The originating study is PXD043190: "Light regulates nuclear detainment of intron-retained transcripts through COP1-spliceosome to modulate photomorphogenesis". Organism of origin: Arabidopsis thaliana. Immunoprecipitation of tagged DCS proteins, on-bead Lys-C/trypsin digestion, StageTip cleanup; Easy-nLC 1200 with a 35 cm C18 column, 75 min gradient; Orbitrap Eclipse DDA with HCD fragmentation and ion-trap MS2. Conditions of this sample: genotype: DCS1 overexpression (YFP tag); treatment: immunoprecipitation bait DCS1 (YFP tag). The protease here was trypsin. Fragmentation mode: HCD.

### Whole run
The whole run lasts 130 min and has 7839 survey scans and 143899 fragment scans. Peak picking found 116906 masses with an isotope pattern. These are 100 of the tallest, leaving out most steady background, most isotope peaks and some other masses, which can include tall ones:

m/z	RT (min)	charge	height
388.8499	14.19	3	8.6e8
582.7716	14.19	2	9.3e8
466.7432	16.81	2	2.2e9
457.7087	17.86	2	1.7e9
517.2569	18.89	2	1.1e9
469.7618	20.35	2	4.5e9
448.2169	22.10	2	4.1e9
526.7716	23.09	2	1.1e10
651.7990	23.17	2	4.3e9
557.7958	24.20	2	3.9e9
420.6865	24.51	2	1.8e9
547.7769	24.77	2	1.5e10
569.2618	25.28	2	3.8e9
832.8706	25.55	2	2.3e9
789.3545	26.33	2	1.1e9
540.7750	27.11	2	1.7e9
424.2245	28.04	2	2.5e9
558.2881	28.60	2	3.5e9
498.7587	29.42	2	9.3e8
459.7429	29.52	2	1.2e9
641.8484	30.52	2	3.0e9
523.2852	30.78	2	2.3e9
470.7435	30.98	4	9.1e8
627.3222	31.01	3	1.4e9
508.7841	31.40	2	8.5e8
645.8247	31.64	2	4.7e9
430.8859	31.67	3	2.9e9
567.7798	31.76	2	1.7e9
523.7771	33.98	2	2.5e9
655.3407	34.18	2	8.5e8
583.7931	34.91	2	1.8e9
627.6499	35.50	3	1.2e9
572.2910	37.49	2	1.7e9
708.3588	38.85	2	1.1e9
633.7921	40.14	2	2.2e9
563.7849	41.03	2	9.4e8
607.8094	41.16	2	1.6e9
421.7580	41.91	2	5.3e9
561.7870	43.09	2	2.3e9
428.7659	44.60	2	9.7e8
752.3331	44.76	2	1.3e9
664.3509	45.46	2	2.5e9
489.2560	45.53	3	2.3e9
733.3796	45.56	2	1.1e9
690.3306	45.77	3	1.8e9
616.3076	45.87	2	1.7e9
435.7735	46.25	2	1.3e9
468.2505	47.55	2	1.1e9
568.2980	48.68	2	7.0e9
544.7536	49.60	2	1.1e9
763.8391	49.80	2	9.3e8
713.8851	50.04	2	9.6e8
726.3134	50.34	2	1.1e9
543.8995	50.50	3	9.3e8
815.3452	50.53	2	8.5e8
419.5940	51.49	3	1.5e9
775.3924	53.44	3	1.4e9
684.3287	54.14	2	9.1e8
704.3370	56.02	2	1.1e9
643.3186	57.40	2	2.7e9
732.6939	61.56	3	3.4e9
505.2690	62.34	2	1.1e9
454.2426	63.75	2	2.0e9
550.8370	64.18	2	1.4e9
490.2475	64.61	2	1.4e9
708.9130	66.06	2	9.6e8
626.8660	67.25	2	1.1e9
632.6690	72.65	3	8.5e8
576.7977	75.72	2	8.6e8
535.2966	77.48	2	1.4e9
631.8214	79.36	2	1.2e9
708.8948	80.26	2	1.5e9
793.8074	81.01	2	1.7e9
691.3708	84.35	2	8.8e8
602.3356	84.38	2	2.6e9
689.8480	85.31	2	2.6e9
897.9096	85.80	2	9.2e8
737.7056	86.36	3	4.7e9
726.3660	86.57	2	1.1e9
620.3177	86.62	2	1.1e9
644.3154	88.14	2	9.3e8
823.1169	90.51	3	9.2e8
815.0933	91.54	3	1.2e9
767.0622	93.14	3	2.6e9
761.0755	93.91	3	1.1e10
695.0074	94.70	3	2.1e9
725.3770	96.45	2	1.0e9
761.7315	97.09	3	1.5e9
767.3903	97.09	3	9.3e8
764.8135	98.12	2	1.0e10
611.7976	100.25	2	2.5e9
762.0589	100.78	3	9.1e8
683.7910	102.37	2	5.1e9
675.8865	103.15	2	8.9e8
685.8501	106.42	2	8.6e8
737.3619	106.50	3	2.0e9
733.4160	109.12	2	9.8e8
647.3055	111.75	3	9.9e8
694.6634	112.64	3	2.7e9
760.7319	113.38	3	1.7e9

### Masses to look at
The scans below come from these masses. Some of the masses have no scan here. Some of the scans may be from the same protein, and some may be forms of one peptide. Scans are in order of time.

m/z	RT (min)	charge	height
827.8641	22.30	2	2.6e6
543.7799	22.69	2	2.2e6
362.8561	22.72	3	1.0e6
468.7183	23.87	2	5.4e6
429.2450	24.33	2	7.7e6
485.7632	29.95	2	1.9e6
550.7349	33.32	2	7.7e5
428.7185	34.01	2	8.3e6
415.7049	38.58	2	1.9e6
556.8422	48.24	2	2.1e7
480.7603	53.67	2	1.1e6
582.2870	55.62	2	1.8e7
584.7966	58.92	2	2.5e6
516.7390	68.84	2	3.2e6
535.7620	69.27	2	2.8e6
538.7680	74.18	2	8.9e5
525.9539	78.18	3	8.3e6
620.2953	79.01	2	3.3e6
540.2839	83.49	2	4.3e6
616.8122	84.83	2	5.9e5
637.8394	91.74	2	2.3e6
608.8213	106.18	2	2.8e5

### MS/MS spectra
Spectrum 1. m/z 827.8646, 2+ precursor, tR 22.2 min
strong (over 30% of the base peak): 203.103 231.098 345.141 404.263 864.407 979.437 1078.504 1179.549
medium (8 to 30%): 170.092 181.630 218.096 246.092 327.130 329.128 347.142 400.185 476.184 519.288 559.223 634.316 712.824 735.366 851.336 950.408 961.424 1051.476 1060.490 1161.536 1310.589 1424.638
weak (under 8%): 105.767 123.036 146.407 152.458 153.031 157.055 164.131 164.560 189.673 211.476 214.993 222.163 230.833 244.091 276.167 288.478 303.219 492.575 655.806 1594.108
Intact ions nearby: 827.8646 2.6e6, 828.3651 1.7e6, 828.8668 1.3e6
Peak identities: 303.219: y_2 +RK | 404.263: y_3 +T | 519.288: y_4 +D | 634.316: y_5 +D | 735.366: y_6 +T | 864.407: y_7 +E | 979.437: y_8 +D | 1078.504: y_9 +V | 1179.549: y_10 +T | 1310.589: y_11 +M | 655.806: y_11 2+ | 1424.638: y_12 +N | 712.824: y_12 2+ | 231.098: b_2 +TE | 345.141: b_3 +N | 476.184: b_4 +M | 961.424: y_8-H2O | 1060.490: y_9-H2O | 1161.536: y_10-H2O | 327.130: b_3-H2O | 559.223: b_5-H2O | 203.103: a_2 | 218.096: int. NM-CO | 246.092: int. NM | 329.128: int. NMT-H2O | 347.142: int. NMT
ID: TENMTVDETDDTRK
ID confidence: 99%

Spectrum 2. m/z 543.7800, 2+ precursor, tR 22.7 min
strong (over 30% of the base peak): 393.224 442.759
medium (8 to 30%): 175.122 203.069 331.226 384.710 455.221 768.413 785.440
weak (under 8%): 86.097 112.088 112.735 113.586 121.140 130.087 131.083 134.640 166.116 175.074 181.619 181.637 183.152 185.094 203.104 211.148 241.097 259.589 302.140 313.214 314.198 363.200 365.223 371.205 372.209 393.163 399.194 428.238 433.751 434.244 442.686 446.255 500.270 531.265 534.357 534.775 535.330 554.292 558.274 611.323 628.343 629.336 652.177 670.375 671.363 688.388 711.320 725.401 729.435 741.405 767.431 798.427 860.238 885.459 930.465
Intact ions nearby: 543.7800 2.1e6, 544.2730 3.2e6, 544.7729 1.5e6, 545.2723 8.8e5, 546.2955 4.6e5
Peak identities: 175.122: y_1 +R | 331.226: y_2 +R | 446.255: y_3 +D | 688.388: y_5 +LE | 785.440: y_6 +P | 393.224: y_6 2+ | 442.759: y_7 2+ +V | 500.270: y_8 2+ +D | 203.069: b_2 +SD | 302.140: b_3 +V | 399.194: b_4 +P | 313.214: y_2-H2O | 314.198: y_2-NH3 | 558.274: y_4-NH3 | 670.375: y_5-H2O | 671.363: y_5-NH3 | 767.431: y_6-H2O | 768.413: y_6-NH3 | 384.710: y_6-NH3 2+ | 433.751: y_7-H2O 2+ | 434.244: y_7-NH3 2+ | 175.074: a_2 | 183.152: int. PL-CO | 211.148: int. PL | 455.221: int. PLED | 611.323: int. PLEDR | 86.097: Imm-L/I | 112.088: Imm-R-NH3
ID: SDVPLEDRR
ID confidence: 99%

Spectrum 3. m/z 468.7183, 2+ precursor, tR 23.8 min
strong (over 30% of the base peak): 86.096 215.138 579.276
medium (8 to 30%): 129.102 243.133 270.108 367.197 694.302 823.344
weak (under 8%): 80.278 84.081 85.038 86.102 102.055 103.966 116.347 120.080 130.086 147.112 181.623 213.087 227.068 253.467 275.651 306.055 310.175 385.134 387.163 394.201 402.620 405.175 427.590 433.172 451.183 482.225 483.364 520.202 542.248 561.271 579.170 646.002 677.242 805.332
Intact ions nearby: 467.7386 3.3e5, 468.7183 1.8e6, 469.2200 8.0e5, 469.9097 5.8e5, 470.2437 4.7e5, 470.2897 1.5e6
Peak identities: 147.112: y_1 +K | 310.175: y_2 +Y | 367.197: y_3 +G | 482.225: y_4 +D | 579.276: y_5 +P | 694.302: y_6 +D | 823.344: y_7 +E | 243.133: b_2 +IE | 129.102: y_1-H2O | 130.086: y_1-NH3 | 805.332: y_7-H2O | 215.138: a_2 | 213.087: int. DP | 270.108: int. PDG | 385.134: int. DPDG | 433.172: int. PDGY | 84.081: Imm-K-NH3 | 86.096: Imm-L/I | 102.055: Imm-E
ID: IEDPDGYK
ID confidence: 99%

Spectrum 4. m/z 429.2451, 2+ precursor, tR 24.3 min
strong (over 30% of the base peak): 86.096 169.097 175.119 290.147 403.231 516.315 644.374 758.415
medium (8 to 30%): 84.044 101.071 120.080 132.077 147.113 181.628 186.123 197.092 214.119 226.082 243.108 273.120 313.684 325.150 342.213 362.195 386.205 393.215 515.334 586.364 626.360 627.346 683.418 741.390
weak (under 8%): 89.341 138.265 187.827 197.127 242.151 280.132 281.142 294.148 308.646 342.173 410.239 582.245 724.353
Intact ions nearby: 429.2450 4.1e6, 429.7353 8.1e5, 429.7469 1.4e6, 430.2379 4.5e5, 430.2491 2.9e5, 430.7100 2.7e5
Peak identities: 175.119: y_1 +R | 290.147: y_2 +D | 403.231: y_3 +I | 516.315: y_4 +I | 644.374: y_5 +Q | 758.415: y_6 +N | 214.119: b_2 +VN | 273.120: y_2-NH3 | 386.205: y_3-NH3 | 626.360: y_5-H2O | 627.346: y_5-NH3 | 313.684: y_5-H2O 2+ | 741.390: y_6-NH3 | 197.092: b_2-NH3 | 325.150: b_3-NH3 | 186.123: a_2 | 242.151: int. QI | 243.108: int. NQ | 84.044: Imm-Q-NH3 | 86.096: Imm-L/I | 101.071: Imm-Q
ID: VNQIIDR
ID confidence: 99%

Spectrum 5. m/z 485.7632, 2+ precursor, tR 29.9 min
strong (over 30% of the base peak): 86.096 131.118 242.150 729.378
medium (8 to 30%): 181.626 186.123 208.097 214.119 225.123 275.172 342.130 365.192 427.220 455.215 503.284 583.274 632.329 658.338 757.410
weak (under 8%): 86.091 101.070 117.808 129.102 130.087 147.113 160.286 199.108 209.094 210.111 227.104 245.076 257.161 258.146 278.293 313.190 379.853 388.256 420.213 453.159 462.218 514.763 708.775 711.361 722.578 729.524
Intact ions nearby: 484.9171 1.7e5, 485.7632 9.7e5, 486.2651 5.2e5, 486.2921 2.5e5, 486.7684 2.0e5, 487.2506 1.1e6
Peak identities: 147.113: y_1 +K | 275.172: y_2 +Q | 388.256: y_3 +L | 503.284: y_4 +D | 632.329: y_5 +E | 729.378: y_6 +P | 365.192: y_6 2+ | 242.150: b_2 +LQ | 583.274: b_5 +PED | 129.102: y_1-H2O | 130.087: y_1-NH3 | 257.161: y_2-H2O | 258.146: y_2-NH3 | 711.361: y_6-H2O | 420.213: y_7-H2O 2+ | 225.123: b_2-NH3 | 199.108: int. PE-CO | 209.094: int. PE-H2O | 227.104: int. PE | 245.076: int. ED | 342.130: int. PED | 455.215: int. PEDL | 86.096: Imm-L/I | 101.070: Imm-Q
ID: LQPEDLQK
ID confidence: 99%

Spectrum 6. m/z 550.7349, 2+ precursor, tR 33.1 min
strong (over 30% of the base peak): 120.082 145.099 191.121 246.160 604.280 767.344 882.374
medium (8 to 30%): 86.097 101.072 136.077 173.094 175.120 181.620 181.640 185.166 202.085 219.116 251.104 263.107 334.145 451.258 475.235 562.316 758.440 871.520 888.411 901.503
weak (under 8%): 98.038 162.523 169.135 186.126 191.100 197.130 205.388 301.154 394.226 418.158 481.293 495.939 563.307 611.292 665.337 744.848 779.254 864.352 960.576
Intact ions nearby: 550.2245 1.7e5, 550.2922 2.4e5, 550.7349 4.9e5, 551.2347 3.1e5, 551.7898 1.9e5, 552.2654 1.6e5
Peak identities: 175.120: y_1 +R | 246.160: y_2 +A | 475.235: y_4 +ND | 604.280: y_5 +E | 767.344: y_6 +Y | 882.374: y_7 +D | 219.116: b_2 +AF | 334.145: b_3 +D | 191.121: a_2 | 263.107: int. FD | 120.082: Imm-F | 136.077: Imm-Y
ID: AFDYENDAR
ID confidence: 99%

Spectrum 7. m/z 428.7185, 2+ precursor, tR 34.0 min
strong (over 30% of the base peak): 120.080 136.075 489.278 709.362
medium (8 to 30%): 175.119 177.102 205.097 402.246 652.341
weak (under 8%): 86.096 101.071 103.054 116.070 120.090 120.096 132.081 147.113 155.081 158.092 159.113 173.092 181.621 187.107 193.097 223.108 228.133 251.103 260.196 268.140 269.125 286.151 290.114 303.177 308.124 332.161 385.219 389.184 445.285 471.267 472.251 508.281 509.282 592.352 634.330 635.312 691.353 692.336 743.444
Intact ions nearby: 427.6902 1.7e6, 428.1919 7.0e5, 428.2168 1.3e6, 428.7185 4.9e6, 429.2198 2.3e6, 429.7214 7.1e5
Peak identities: 175.119: y_1 +R | 303.177: y_2 +Q | 402.246: y_3 +V | 489.278: y_4 +S | 652.341: y_5 +Y | 709.362: y_6 +G | 205.097: b_2 +FG | 158.092: y_1-NH3 | 286.151: y_2-NH3 | 385.219: y_3-NH3 | 471.267: y_4-H2O | 472.251: y_4-NH3 | 634.330: y_5-H2O | 635.312: y_5-NH3 | 691.353: y_6-H2O | 692.336: y_6-NH3 | 177.102: a_2 | 159.113: int. SV-CO | 187.107: int. SV | 223.108: int. YS-CO | 228.133: int. VQ | 251.103: int. YS | 290.114: int. GYS-H2O | 308.124: int. GYS | 101.071: Imm-Q | 120.080: Imm-F | 136.075: Imm-Y
ID: FGYSVQR
ID confidence: 99%

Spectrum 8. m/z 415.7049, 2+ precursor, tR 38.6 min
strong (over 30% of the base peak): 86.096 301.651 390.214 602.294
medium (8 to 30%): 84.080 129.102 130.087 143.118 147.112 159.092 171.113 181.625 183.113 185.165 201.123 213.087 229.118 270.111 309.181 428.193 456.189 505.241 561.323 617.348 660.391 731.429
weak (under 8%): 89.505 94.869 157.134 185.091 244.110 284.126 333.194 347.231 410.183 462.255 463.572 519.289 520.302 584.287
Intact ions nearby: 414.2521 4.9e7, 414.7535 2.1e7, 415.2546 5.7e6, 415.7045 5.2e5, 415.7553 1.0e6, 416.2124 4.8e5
Peak identities: 147.112: y_1 +K | 333.194: y_2 +W | 390.214: y_3 +G | 505.241: y_4 +D | 602.294: y_5 +P | 301.651: y_5 2+ | 229.118: b_2 +LD | 129.102: y_1-H2O | 130.087: y_1-NH3 | 584.287: y_5-H2O | 201.123: a_2 | 185.091: int. DP-CO | 213.087: int. DP | 244.110: int. GW | 270.111: int. PDG | 456.189: int. PDGW | 84.080: Imm-K-NH3 | 86.096: Imm-L/I | 159.092: Imm-W
ID: LDPDGWK
ID confidence: 99%

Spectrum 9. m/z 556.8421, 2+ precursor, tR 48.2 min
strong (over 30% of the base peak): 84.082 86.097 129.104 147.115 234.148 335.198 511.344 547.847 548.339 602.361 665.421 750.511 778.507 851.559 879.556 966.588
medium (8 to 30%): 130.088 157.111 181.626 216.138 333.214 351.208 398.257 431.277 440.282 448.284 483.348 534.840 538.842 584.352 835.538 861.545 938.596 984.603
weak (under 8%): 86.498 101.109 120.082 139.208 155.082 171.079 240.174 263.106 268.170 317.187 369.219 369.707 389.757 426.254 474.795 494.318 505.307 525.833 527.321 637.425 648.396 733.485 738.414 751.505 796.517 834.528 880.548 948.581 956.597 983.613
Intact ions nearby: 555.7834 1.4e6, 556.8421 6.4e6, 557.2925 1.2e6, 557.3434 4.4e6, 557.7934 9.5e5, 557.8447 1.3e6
Peak identities: 147.115: y_1 +K | 234.148: y_2 +S | 335.198: y_3 +T | 448.284: y_4 +L | 505.307: y_5 +G | 602.361: y_6 +P | 956.597: y_10 | 398.257: b_4 | 511.344: b_5 +L | 665.421: b_7 +PG | 333.214: b_7 2+ | 778.507: b_8 +L | 389.757: b_8 2+ | 879.556: b_9 +T | 440.282: b_9 2+ | 966.588: b_10 +S | 129.104: y_1-H2O | 130.088: y_1-NH3 | 216.138: y_2-H2O | 317.187: y_3-H2O | 584.352: y_6-H2O | 494.318: b_5-NH3 | 648.396: b_7-NH3 | 861.545: b_9-H2O | 431.277: b_9-H2O 2+ | 948.581: b_10-H2O | 474.795: b_10-H2O 2+ | 483.348: a_5 | 637.425: a_7 | 750.511: a_8 | 851.559: a_9 | 938.596: a_10 | 547.847: parent-H2O 2+ | 548.339: parent-NH3 2+ | 155.082: int. PG | 268.170: int. LPG | 369.219: int. PGLT | 84.082: Imm-K-NH3 | 86.097: Imm-L/I | 101.109: Imm-K
ID: RLGALPGLTSK
ID confidence: 99%

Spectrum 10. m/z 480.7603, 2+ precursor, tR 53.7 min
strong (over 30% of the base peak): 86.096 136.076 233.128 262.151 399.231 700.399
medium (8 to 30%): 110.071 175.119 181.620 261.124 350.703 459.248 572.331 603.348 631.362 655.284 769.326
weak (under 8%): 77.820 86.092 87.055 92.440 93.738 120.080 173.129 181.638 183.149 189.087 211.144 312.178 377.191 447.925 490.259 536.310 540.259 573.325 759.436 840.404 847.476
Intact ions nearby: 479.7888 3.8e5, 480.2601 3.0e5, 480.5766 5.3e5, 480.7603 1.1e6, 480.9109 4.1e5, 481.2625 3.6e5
Peak identities: 175.119: y_1 +R | 262.151: y_2 +S | 490.259: y_4 +LD | 603.348: y_5 +I | 700.399: y_6 +P | 350.703: y_6 2+ | 399.231: y_7 2+ +P | 261.124: b_2 +YP | 233.128: a_2 | 183.149: int. PI-CO | 211.144: int. PI | 536.310: int. PPILD | 86.096: Imm-L/I | 136.076: Imm-Y
ID: YPPILDSR
ID confidence: 90%

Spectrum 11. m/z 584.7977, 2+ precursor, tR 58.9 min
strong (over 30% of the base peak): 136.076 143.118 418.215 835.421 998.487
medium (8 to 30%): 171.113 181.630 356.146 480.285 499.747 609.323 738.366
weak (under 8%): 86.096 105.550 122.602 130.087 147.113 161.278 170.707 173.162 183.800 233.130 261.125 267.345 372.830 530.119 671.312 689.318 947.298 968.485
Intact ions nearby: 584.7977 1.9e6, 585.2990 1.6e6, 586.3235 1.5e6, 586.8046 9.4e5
Peak identities: 147.113: y_1 +K | 480.285: y_4 +SFV | 609.323: y_5 +E | 738.366: y_6 +E | 835.421: y_7 +P | 418.215: y_7 2+ | 998.487: y_8 +Y | 499.747: y_8 2+ | 171.113: b_2 +AV | 689.318: b_6 | 130.087: y_1-NH3 | 671.312: b_6-H2O | 143.118: a_2 | 233.130: int. YP-CO | 261.125: int. YP | 356.146: int. PEE | 136.076: Imm-Y
ID: AVYPEESFVK
ID confidence: 99%

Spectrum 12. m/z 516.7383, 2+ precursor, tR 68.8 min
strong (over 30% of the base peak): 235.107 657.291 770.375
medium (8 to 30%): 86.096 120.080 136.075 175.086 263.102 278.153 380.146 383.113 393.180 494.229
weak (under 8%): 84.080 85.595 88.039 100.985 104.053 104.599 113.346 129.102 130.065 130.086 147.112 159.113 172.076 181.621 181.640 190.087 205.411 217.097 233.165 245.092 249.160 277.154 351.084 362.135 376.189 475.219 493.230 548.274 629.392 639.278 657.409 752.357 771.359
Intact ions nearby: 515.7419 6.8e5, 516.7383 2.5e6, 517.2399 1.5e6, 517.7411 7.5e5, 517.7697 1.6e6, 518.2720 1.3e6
Peak identities: 147.112: y_1 +K | 278.153: y_2 +M | 393.180: y_3 +D | 494.229: y_4 +T | 657.291: y_5 +Y | 770.375: y_6 +L | 263.102: b_2 +DF | 376.189: b_3 +L | 129.102: y_1-H2O | 130.086: y_1-NH3 | 639.278: y_5-H2O | 245.092: b_2-H2O | 88.039: a_1 | 235.107: a_2 | 249.160: int. LY-CO | 277.154: int. LY | 362.135: int. YTD-H2O | 380.146: int. YTD | 493.230: int. LYTD | 84.080: Imm-K-NH3 | 86.096: Imm-L/I | 104.053: Imm-M | 120.080: Imm-F | 136.075: Imm-Y
ID: DFLYTDMK
ID confidence: 99%

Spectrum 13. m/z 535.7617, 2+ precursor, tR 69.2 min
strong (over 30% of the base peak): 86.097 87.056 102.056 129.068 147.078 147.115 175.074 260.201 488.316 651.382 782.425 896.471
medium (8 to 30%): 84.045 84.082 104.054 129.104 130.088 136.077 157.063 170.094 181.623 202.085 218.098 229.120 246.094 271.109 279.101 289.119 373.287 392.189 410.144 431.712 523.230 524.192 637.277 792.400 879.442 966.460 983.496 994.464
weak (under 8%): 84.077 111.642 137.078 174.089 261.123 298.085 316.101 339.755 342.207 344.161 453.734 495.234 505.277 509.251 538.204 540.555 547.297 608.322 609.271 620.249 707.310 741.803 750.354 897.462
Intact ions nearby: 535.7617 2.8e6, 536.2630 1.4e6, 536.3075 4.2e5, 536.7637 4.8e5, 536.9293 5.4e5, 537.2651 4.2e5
Peak identities: 147.115: y_1 +K | 260.201: y_2 +L | 373.287: y_3 +L | 488.316: y_4 +D | 651.382: y_5 +Y | 782.425: y_6 +M | 896.471: y_7 +N | 983.496: y_8 +S | 175.074: b_2 +SS | 289.119: b_3 +N | 129.104: y_1-H2O | 130.088: y_1-NH3 | 879.442: y_7-NH3 | 157.063: b_2-H2O | 271.109: b_3-H2O | 147.078: a_2 | 261.123: a_3 | 174.089: int. SN-CO | 202.085: int. SN | 218.098: int. NM-CO | 229.120: int. DL | 246.094: int. NM | 279.101: int. YD | 342.207: int. DLL | 392.189: int. YDL | 410.144: int. MYD | 505.277: int. YDLL | 523.230: int. MYDL | 524.192: int. NMYD | 84.082: Imm-K-NH3 | 86.097: Imm-L/I | 87.056: Imm-N | 104.054: Imm-M | 136.077: Imm-Y
ID: SSNMYDLLK
ID confidence: 99%

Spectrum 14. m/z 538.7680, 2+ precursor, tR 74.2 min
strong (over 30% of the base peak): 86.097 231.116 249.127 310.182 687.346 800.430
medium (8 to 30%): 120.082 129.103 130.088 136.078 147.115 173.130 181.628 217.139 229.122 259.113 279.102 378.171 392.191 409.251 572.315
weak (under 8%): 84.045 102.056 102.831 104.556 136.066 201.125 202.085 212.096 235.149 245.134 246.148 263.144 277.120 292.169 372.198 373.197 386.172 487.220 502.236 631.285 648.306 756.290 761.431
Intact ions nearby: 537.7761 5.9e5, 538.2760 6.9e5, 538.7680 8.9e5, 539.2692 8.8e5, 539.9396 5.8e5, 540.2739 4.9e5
Peak identities: 147.115: y_1 +K | 310.182: y_2 +Y | 409.251: y_3 +V | 572.315: y_4 +Y | 687.346: y_5 +D | 800.430: y_6 +I | 277.120: b_2 +EF | 129.103: y_1-H2O | 130.088: y_1-NH3 | 292.169: y_2-H2O | 259.113: b_2-H2O | 372.198: b_3-H2O | 487.220: b_4-H2O | 102.056: a_1 | 249.127: a_2 | 201.125: int. ID-CO | 229.122: int. ID | 235.149: int. YV-CO | 263.144: int. YV | 279.102: int. DY | 378.171: int. DYV | 84.045: Imm-E-H2O | 86.097: Imm-L/I | 120.082: Imm-F | 136.078: Imm-Y
ID: EFIDYVYK
ID confidence: 99%

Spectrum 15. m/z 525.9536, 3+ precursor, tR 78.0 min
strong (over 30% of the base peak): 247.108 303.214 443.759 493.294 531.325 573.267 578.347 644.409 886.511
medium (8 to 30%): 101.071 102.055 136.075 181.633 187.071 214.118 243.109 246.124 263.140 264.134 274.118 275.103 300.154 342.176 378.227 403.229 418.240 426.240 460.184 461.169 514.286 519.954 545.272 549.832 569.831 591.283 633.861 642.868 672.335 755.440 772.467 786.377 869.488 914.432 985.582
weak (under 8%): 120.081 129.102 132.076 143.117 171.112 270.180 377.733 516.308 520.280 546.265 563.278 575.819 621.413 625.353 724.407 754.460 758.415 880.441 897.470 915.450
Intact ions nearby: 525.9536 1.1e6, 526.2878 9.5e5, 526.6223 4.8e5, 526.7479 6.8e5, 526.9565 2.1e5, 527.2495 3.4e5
Peak identities: 303.214: y_2 +RK | 418.240: y_3 +D | 531.325: y_4 +I | 644.409: y_5 +I | 772.467: y_6 +Q | 886.511: y_7 +N | 443.759: y_7 2+ | 985.582: y_8 +V | 493.294: y_8 2+ | 549.832: y_9 2+ +L | 578.347: y_10 2+ +G | 642.868: y_11 2+ +E | 591.283: b_5 | 129.102: y_1-H2O | 754.460: y_6-H2O | 755.440: y_6-NH3 | 377.733: y_6-H2O 2+ | 378.227: y_6-NH3 2+ | 869.488: y_7-NH3 | 569.831: y_10-NH3 2+ | 633.861: y_11-H2O 2+ | 274.118: b_2-H2O | 275.103: b_2-NH3 | 460.184: b_4-H2O | 461.169: b_4-NH3 | 573.267: b_5-H2O | 672.335: b_6-H2O | 786.377: b_7-H2O | 914.432: b_8-H2O | 101.071: a_1 | 264.134: a_2 | 519.954: parent-H2O 3+ | 520.280: parent-NH3 3+ | 143.117: int. GL-CO | 171.112: int. GL | 187.071: int. EG | 214.118: int. VN | 243.109: int. NQ | 270.180: int. GLV | 300.154: int. EGL | 342.176: int. VNQ | 102.055: Imm-E | 136.075: Imm-Y
ID: QYEGLVNQIIDRK
ID confidence: 99%

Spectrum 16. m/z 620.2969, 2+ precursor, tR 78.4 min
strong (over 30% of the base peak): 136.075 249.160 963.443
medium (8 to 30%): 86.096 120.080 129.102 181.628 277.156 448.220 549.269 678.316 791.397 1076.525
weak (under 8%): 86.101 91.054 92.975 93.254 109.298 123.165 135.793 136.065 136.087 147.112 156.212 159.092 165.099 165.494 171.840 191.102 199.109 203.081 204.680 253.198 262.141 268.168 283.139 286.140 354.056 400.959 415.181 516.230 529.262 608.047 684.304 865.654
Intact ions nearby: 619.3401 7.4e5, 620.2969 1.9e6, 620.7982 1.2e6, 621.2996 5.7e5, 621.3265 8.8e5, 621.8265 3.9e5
Peak identities: 147.112: y_1 +K | 262.141: y_2 +D | 448.220: y_3 +W | 549.269: y_4 +T | 678.316: y_5 +E | 791.397: y_6 +L | 963.443: y_8 +GD | 1076.525: y_9 +L | 277.156: b_2 +YL | 129.102: y_1-H2O | 249.160: a_2 | 286.140: int. LGD | 415.181: int. GDLE | 86.096: Imm-L/I | 136.075: Imm-Y | 159.092: Imm-W
ID: YLGDLETWDK
ID confidence: 99%

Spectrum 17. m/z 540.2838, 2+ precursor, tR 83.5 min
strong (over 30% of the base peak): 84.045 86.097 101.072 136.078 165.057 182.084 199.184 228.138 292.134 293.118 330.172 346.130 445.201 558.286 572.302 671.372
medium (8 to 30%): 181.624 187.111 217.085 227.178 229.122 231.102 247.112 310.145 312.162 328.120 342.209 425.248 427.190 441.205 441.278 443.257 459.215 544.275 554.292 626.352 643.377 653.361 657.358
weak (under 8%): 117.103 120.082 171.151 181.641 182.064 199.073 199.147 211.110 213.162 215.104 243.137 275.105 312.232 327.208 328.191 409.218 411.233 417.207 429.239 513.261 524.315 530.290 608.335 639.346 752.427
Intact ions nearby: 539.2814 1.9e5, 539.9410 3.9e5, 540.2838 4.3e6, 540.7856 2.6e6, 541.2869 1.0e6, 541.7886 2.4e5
Peak identities: 182.084: y_1 +Y | 310.145: y_2 +Q | 409.218: y_3 +V | 227.178: b_2 +LL | 342.209: b_3 +D | 443.257: b_4 +T | 572.302: b_5 +E | 671.372: b_6 +V | 292.134: y_2-H2O | 293.118: y_2-NH3 | 425.248: b_4-H2O | 554.292: b_5-H2O | 653.361: b_6-H2O | 752.427: b_7-H2O | 199.184: a_2 | 643.377: a_6 | 171.151: int. VV-CO | 199.073: int. DT-H2O | 199.147: int. VV | 217.085: int. DT | 228.138: int. VQ | 229.122: int. LD | 231.102: int. TE | 312.162: int. LDT-H2O | 327.208: int. VVQ | 328.120: int. DTE-H2O | 328.191: int. EVV | 330.172: int. LDT | 346.130: int. DTE | 429.239: int. TEVV | 445.201: int. DTEV | 459.215: int. LDTE | 84.045: Imm-E-H2O | 86.097: Imm-L/I | 101.072: Imm-Q | 136.078: Imm-Y
ID: LLDTEVVQY
ID confidence: 99%

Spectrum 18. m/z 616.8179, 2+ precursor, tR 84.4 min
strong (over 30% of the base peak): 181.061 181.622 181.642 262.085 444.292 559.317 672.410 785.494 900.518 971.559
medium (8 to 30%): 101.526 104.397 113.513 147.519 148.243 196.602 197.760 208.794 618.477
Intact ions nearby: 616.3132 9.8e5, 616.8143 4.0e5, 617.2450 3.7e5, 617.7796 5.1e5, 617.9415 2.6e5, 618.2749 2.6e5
Peak identities: 444.292: y_4 | 559.317: y_5 +D | 672.410: y_6 +L | 785.494: y_7 +L | 900.518: y_8 +D | 971.559: y_9 +A | 262.085: b_2 +NM[+15.9949]
ID: NM[+15.9949]ADLLDAVVR
ID confidence: 99%

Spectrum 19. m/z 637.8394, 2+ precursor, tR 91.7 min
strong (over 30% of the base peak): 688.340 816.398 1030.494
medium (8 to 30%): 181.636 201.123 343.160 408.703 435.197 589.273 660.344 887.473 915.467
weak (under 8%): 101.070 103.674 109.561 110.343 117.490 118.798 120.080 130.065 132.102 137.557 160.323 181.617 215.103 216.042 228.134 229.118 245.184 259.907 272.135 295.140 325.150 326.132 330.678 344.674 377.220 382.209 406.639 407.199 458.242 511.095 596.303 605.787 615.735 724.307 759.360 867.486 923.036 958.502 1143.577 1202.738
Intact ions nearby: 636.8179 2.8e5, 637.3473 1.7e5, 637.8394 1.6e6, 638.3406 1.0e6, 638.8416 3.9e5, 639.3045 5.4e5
Peak identities: 132.102: y_1 +L | 245.184: y_2 +I | 272.135: b_2 +DR | 435.197: b_3 +Y | 589.273: b_5 +PG | 295.140: b_5 2+ | 688.340: b_6 +V | 344.674: b_6 2+ | 816.398: b_7 +Q | 408.703: b_7 2+ | 915.467: b_8 +V | 458.242: b_8 2+ | 1030.494: b_9 +D | 1143.577: b_10 +I | 407.199: a_3 | 660.344: a_6 | 887.473: a_8 | 201.123: int. DI-CO | 215.103: int. VD | 228.134: int. VQ | 229.118: int. DI | 343.160: int. QVD | 382.209: int. PGVQ | 596.303: int. PGVQVD | 101.070: Imm-Q
ID: DRYPGVQVDIL
ID confidence: 99%

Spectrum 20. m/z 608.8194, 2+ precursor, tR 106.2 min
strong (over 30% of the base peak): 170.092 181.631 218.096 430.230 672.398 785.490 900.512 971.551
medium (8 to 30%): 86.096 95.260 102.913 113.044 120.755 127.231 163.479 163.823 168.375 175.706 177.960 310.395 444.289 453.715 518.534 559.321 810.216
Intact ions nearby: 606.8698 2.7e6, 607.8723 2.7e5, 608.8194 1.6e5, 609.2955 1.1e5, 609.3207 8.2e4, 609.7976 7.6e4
Compared with scan 18, this peptide measures about 16.00 Da lighter. Shared peaks include scan 18's y_4, y_5, y_6, y_7, y_8 and y_9.
Peak identities: 444.289: y_4 | 559.321: y_5 +D | 672.398: y_6 +L | 785.490: y_7 +L | 900.512: y_8 +D | 971.551: y_9 +A | 218.096: a_2 | 86.096: Imm-L/I
ID: NMADLLDAVVR
ID confidence: 99%

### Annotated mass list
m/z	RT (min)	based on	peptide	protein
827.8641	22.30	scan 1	TENMTVDETDDTRK	At5g02940
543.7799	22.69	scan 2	SDVPLEDRR	At5g02940
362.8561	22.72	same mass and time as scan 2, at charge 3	SDVPLEDRR	At5g02940
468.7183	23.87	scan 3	IEDPDGYK	At1g67280
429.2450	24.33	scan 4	VNQIIDR	rps4
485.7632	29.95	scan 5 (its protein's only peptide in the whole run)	LQPEDLQK	At4g24290 (rests on one peptide)
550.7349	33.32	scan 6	AFDYENDAR	AT3g02420/F16B3_5 (Q9M898)
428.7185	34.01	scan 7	FGYSVQR	GUN4
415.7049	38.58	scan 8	LDPDGWK	At1g67280 (or a close relative)
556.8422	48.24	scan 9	RLGALPGLTSK	rps4
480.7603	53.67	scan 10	YPPILDSR	PES
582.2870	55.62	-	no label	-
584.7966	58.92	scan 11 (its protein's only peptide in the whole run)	AVYPEESFVK	MAD2 (rests on one peptide)
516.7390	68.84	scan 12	DFLYTDMK	At5g02940
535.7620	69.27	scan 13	SSNMYDLLK	At5g02940
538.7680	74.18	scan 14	EFIDYVYK	THRRS
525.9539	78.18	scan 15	QYEGLVNQIIDRK	rps4
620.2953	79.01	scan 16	YLGDLETWDK	THRRS
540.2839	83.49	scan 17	LLDTEVVQY	GUN4
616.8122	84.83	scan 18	NM[+15.9949]ADLLDAVVR	Elongation factor family protein (F4IPW5)
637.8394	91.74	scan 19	DRYPGVQVDIL	PNSB1
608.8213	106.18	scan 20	NMADLLDAVVR	Elongation factor family protein (F4IPW5)

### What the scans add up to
- Scans 1, 2, 12 and 13: 4 peptides of Putative ion channel POLLUX-like 1 (At5g02940, Q8VZM7). These scans cover residues 388-396, 497-518 and 583-591 of its 813 residues.
- Scans 3 and 8: 2 peptides of Probable lactoylglutathione lyase, chloroplastic (At1g67280, Q8W593). These scans cover residues 199-206 and 330-336 of its 350 residues. 1 of the peptides could also come from a close relative.
- Scans 4, 9 and 15: 3 peptides of Small ribosomal subunit protein uS4c (rps4, P56799). These scans cover residues 14-24 and 170-182 of its 201 residues.
- Scans 7 and 17: 2 peptides of Tetrapyrrole-binding protein, chloroplastic (GUN4, Q9LX31). These scans cover residues 146-152 and 174-182 of its 265 residues.
- Scans 14 and 16: 2 peptides of Threonine--tRNA ligase, mitochondrial 1 (THRRS, O04630). These scans cover residues 475-482 and 499-508 of its 709 residues.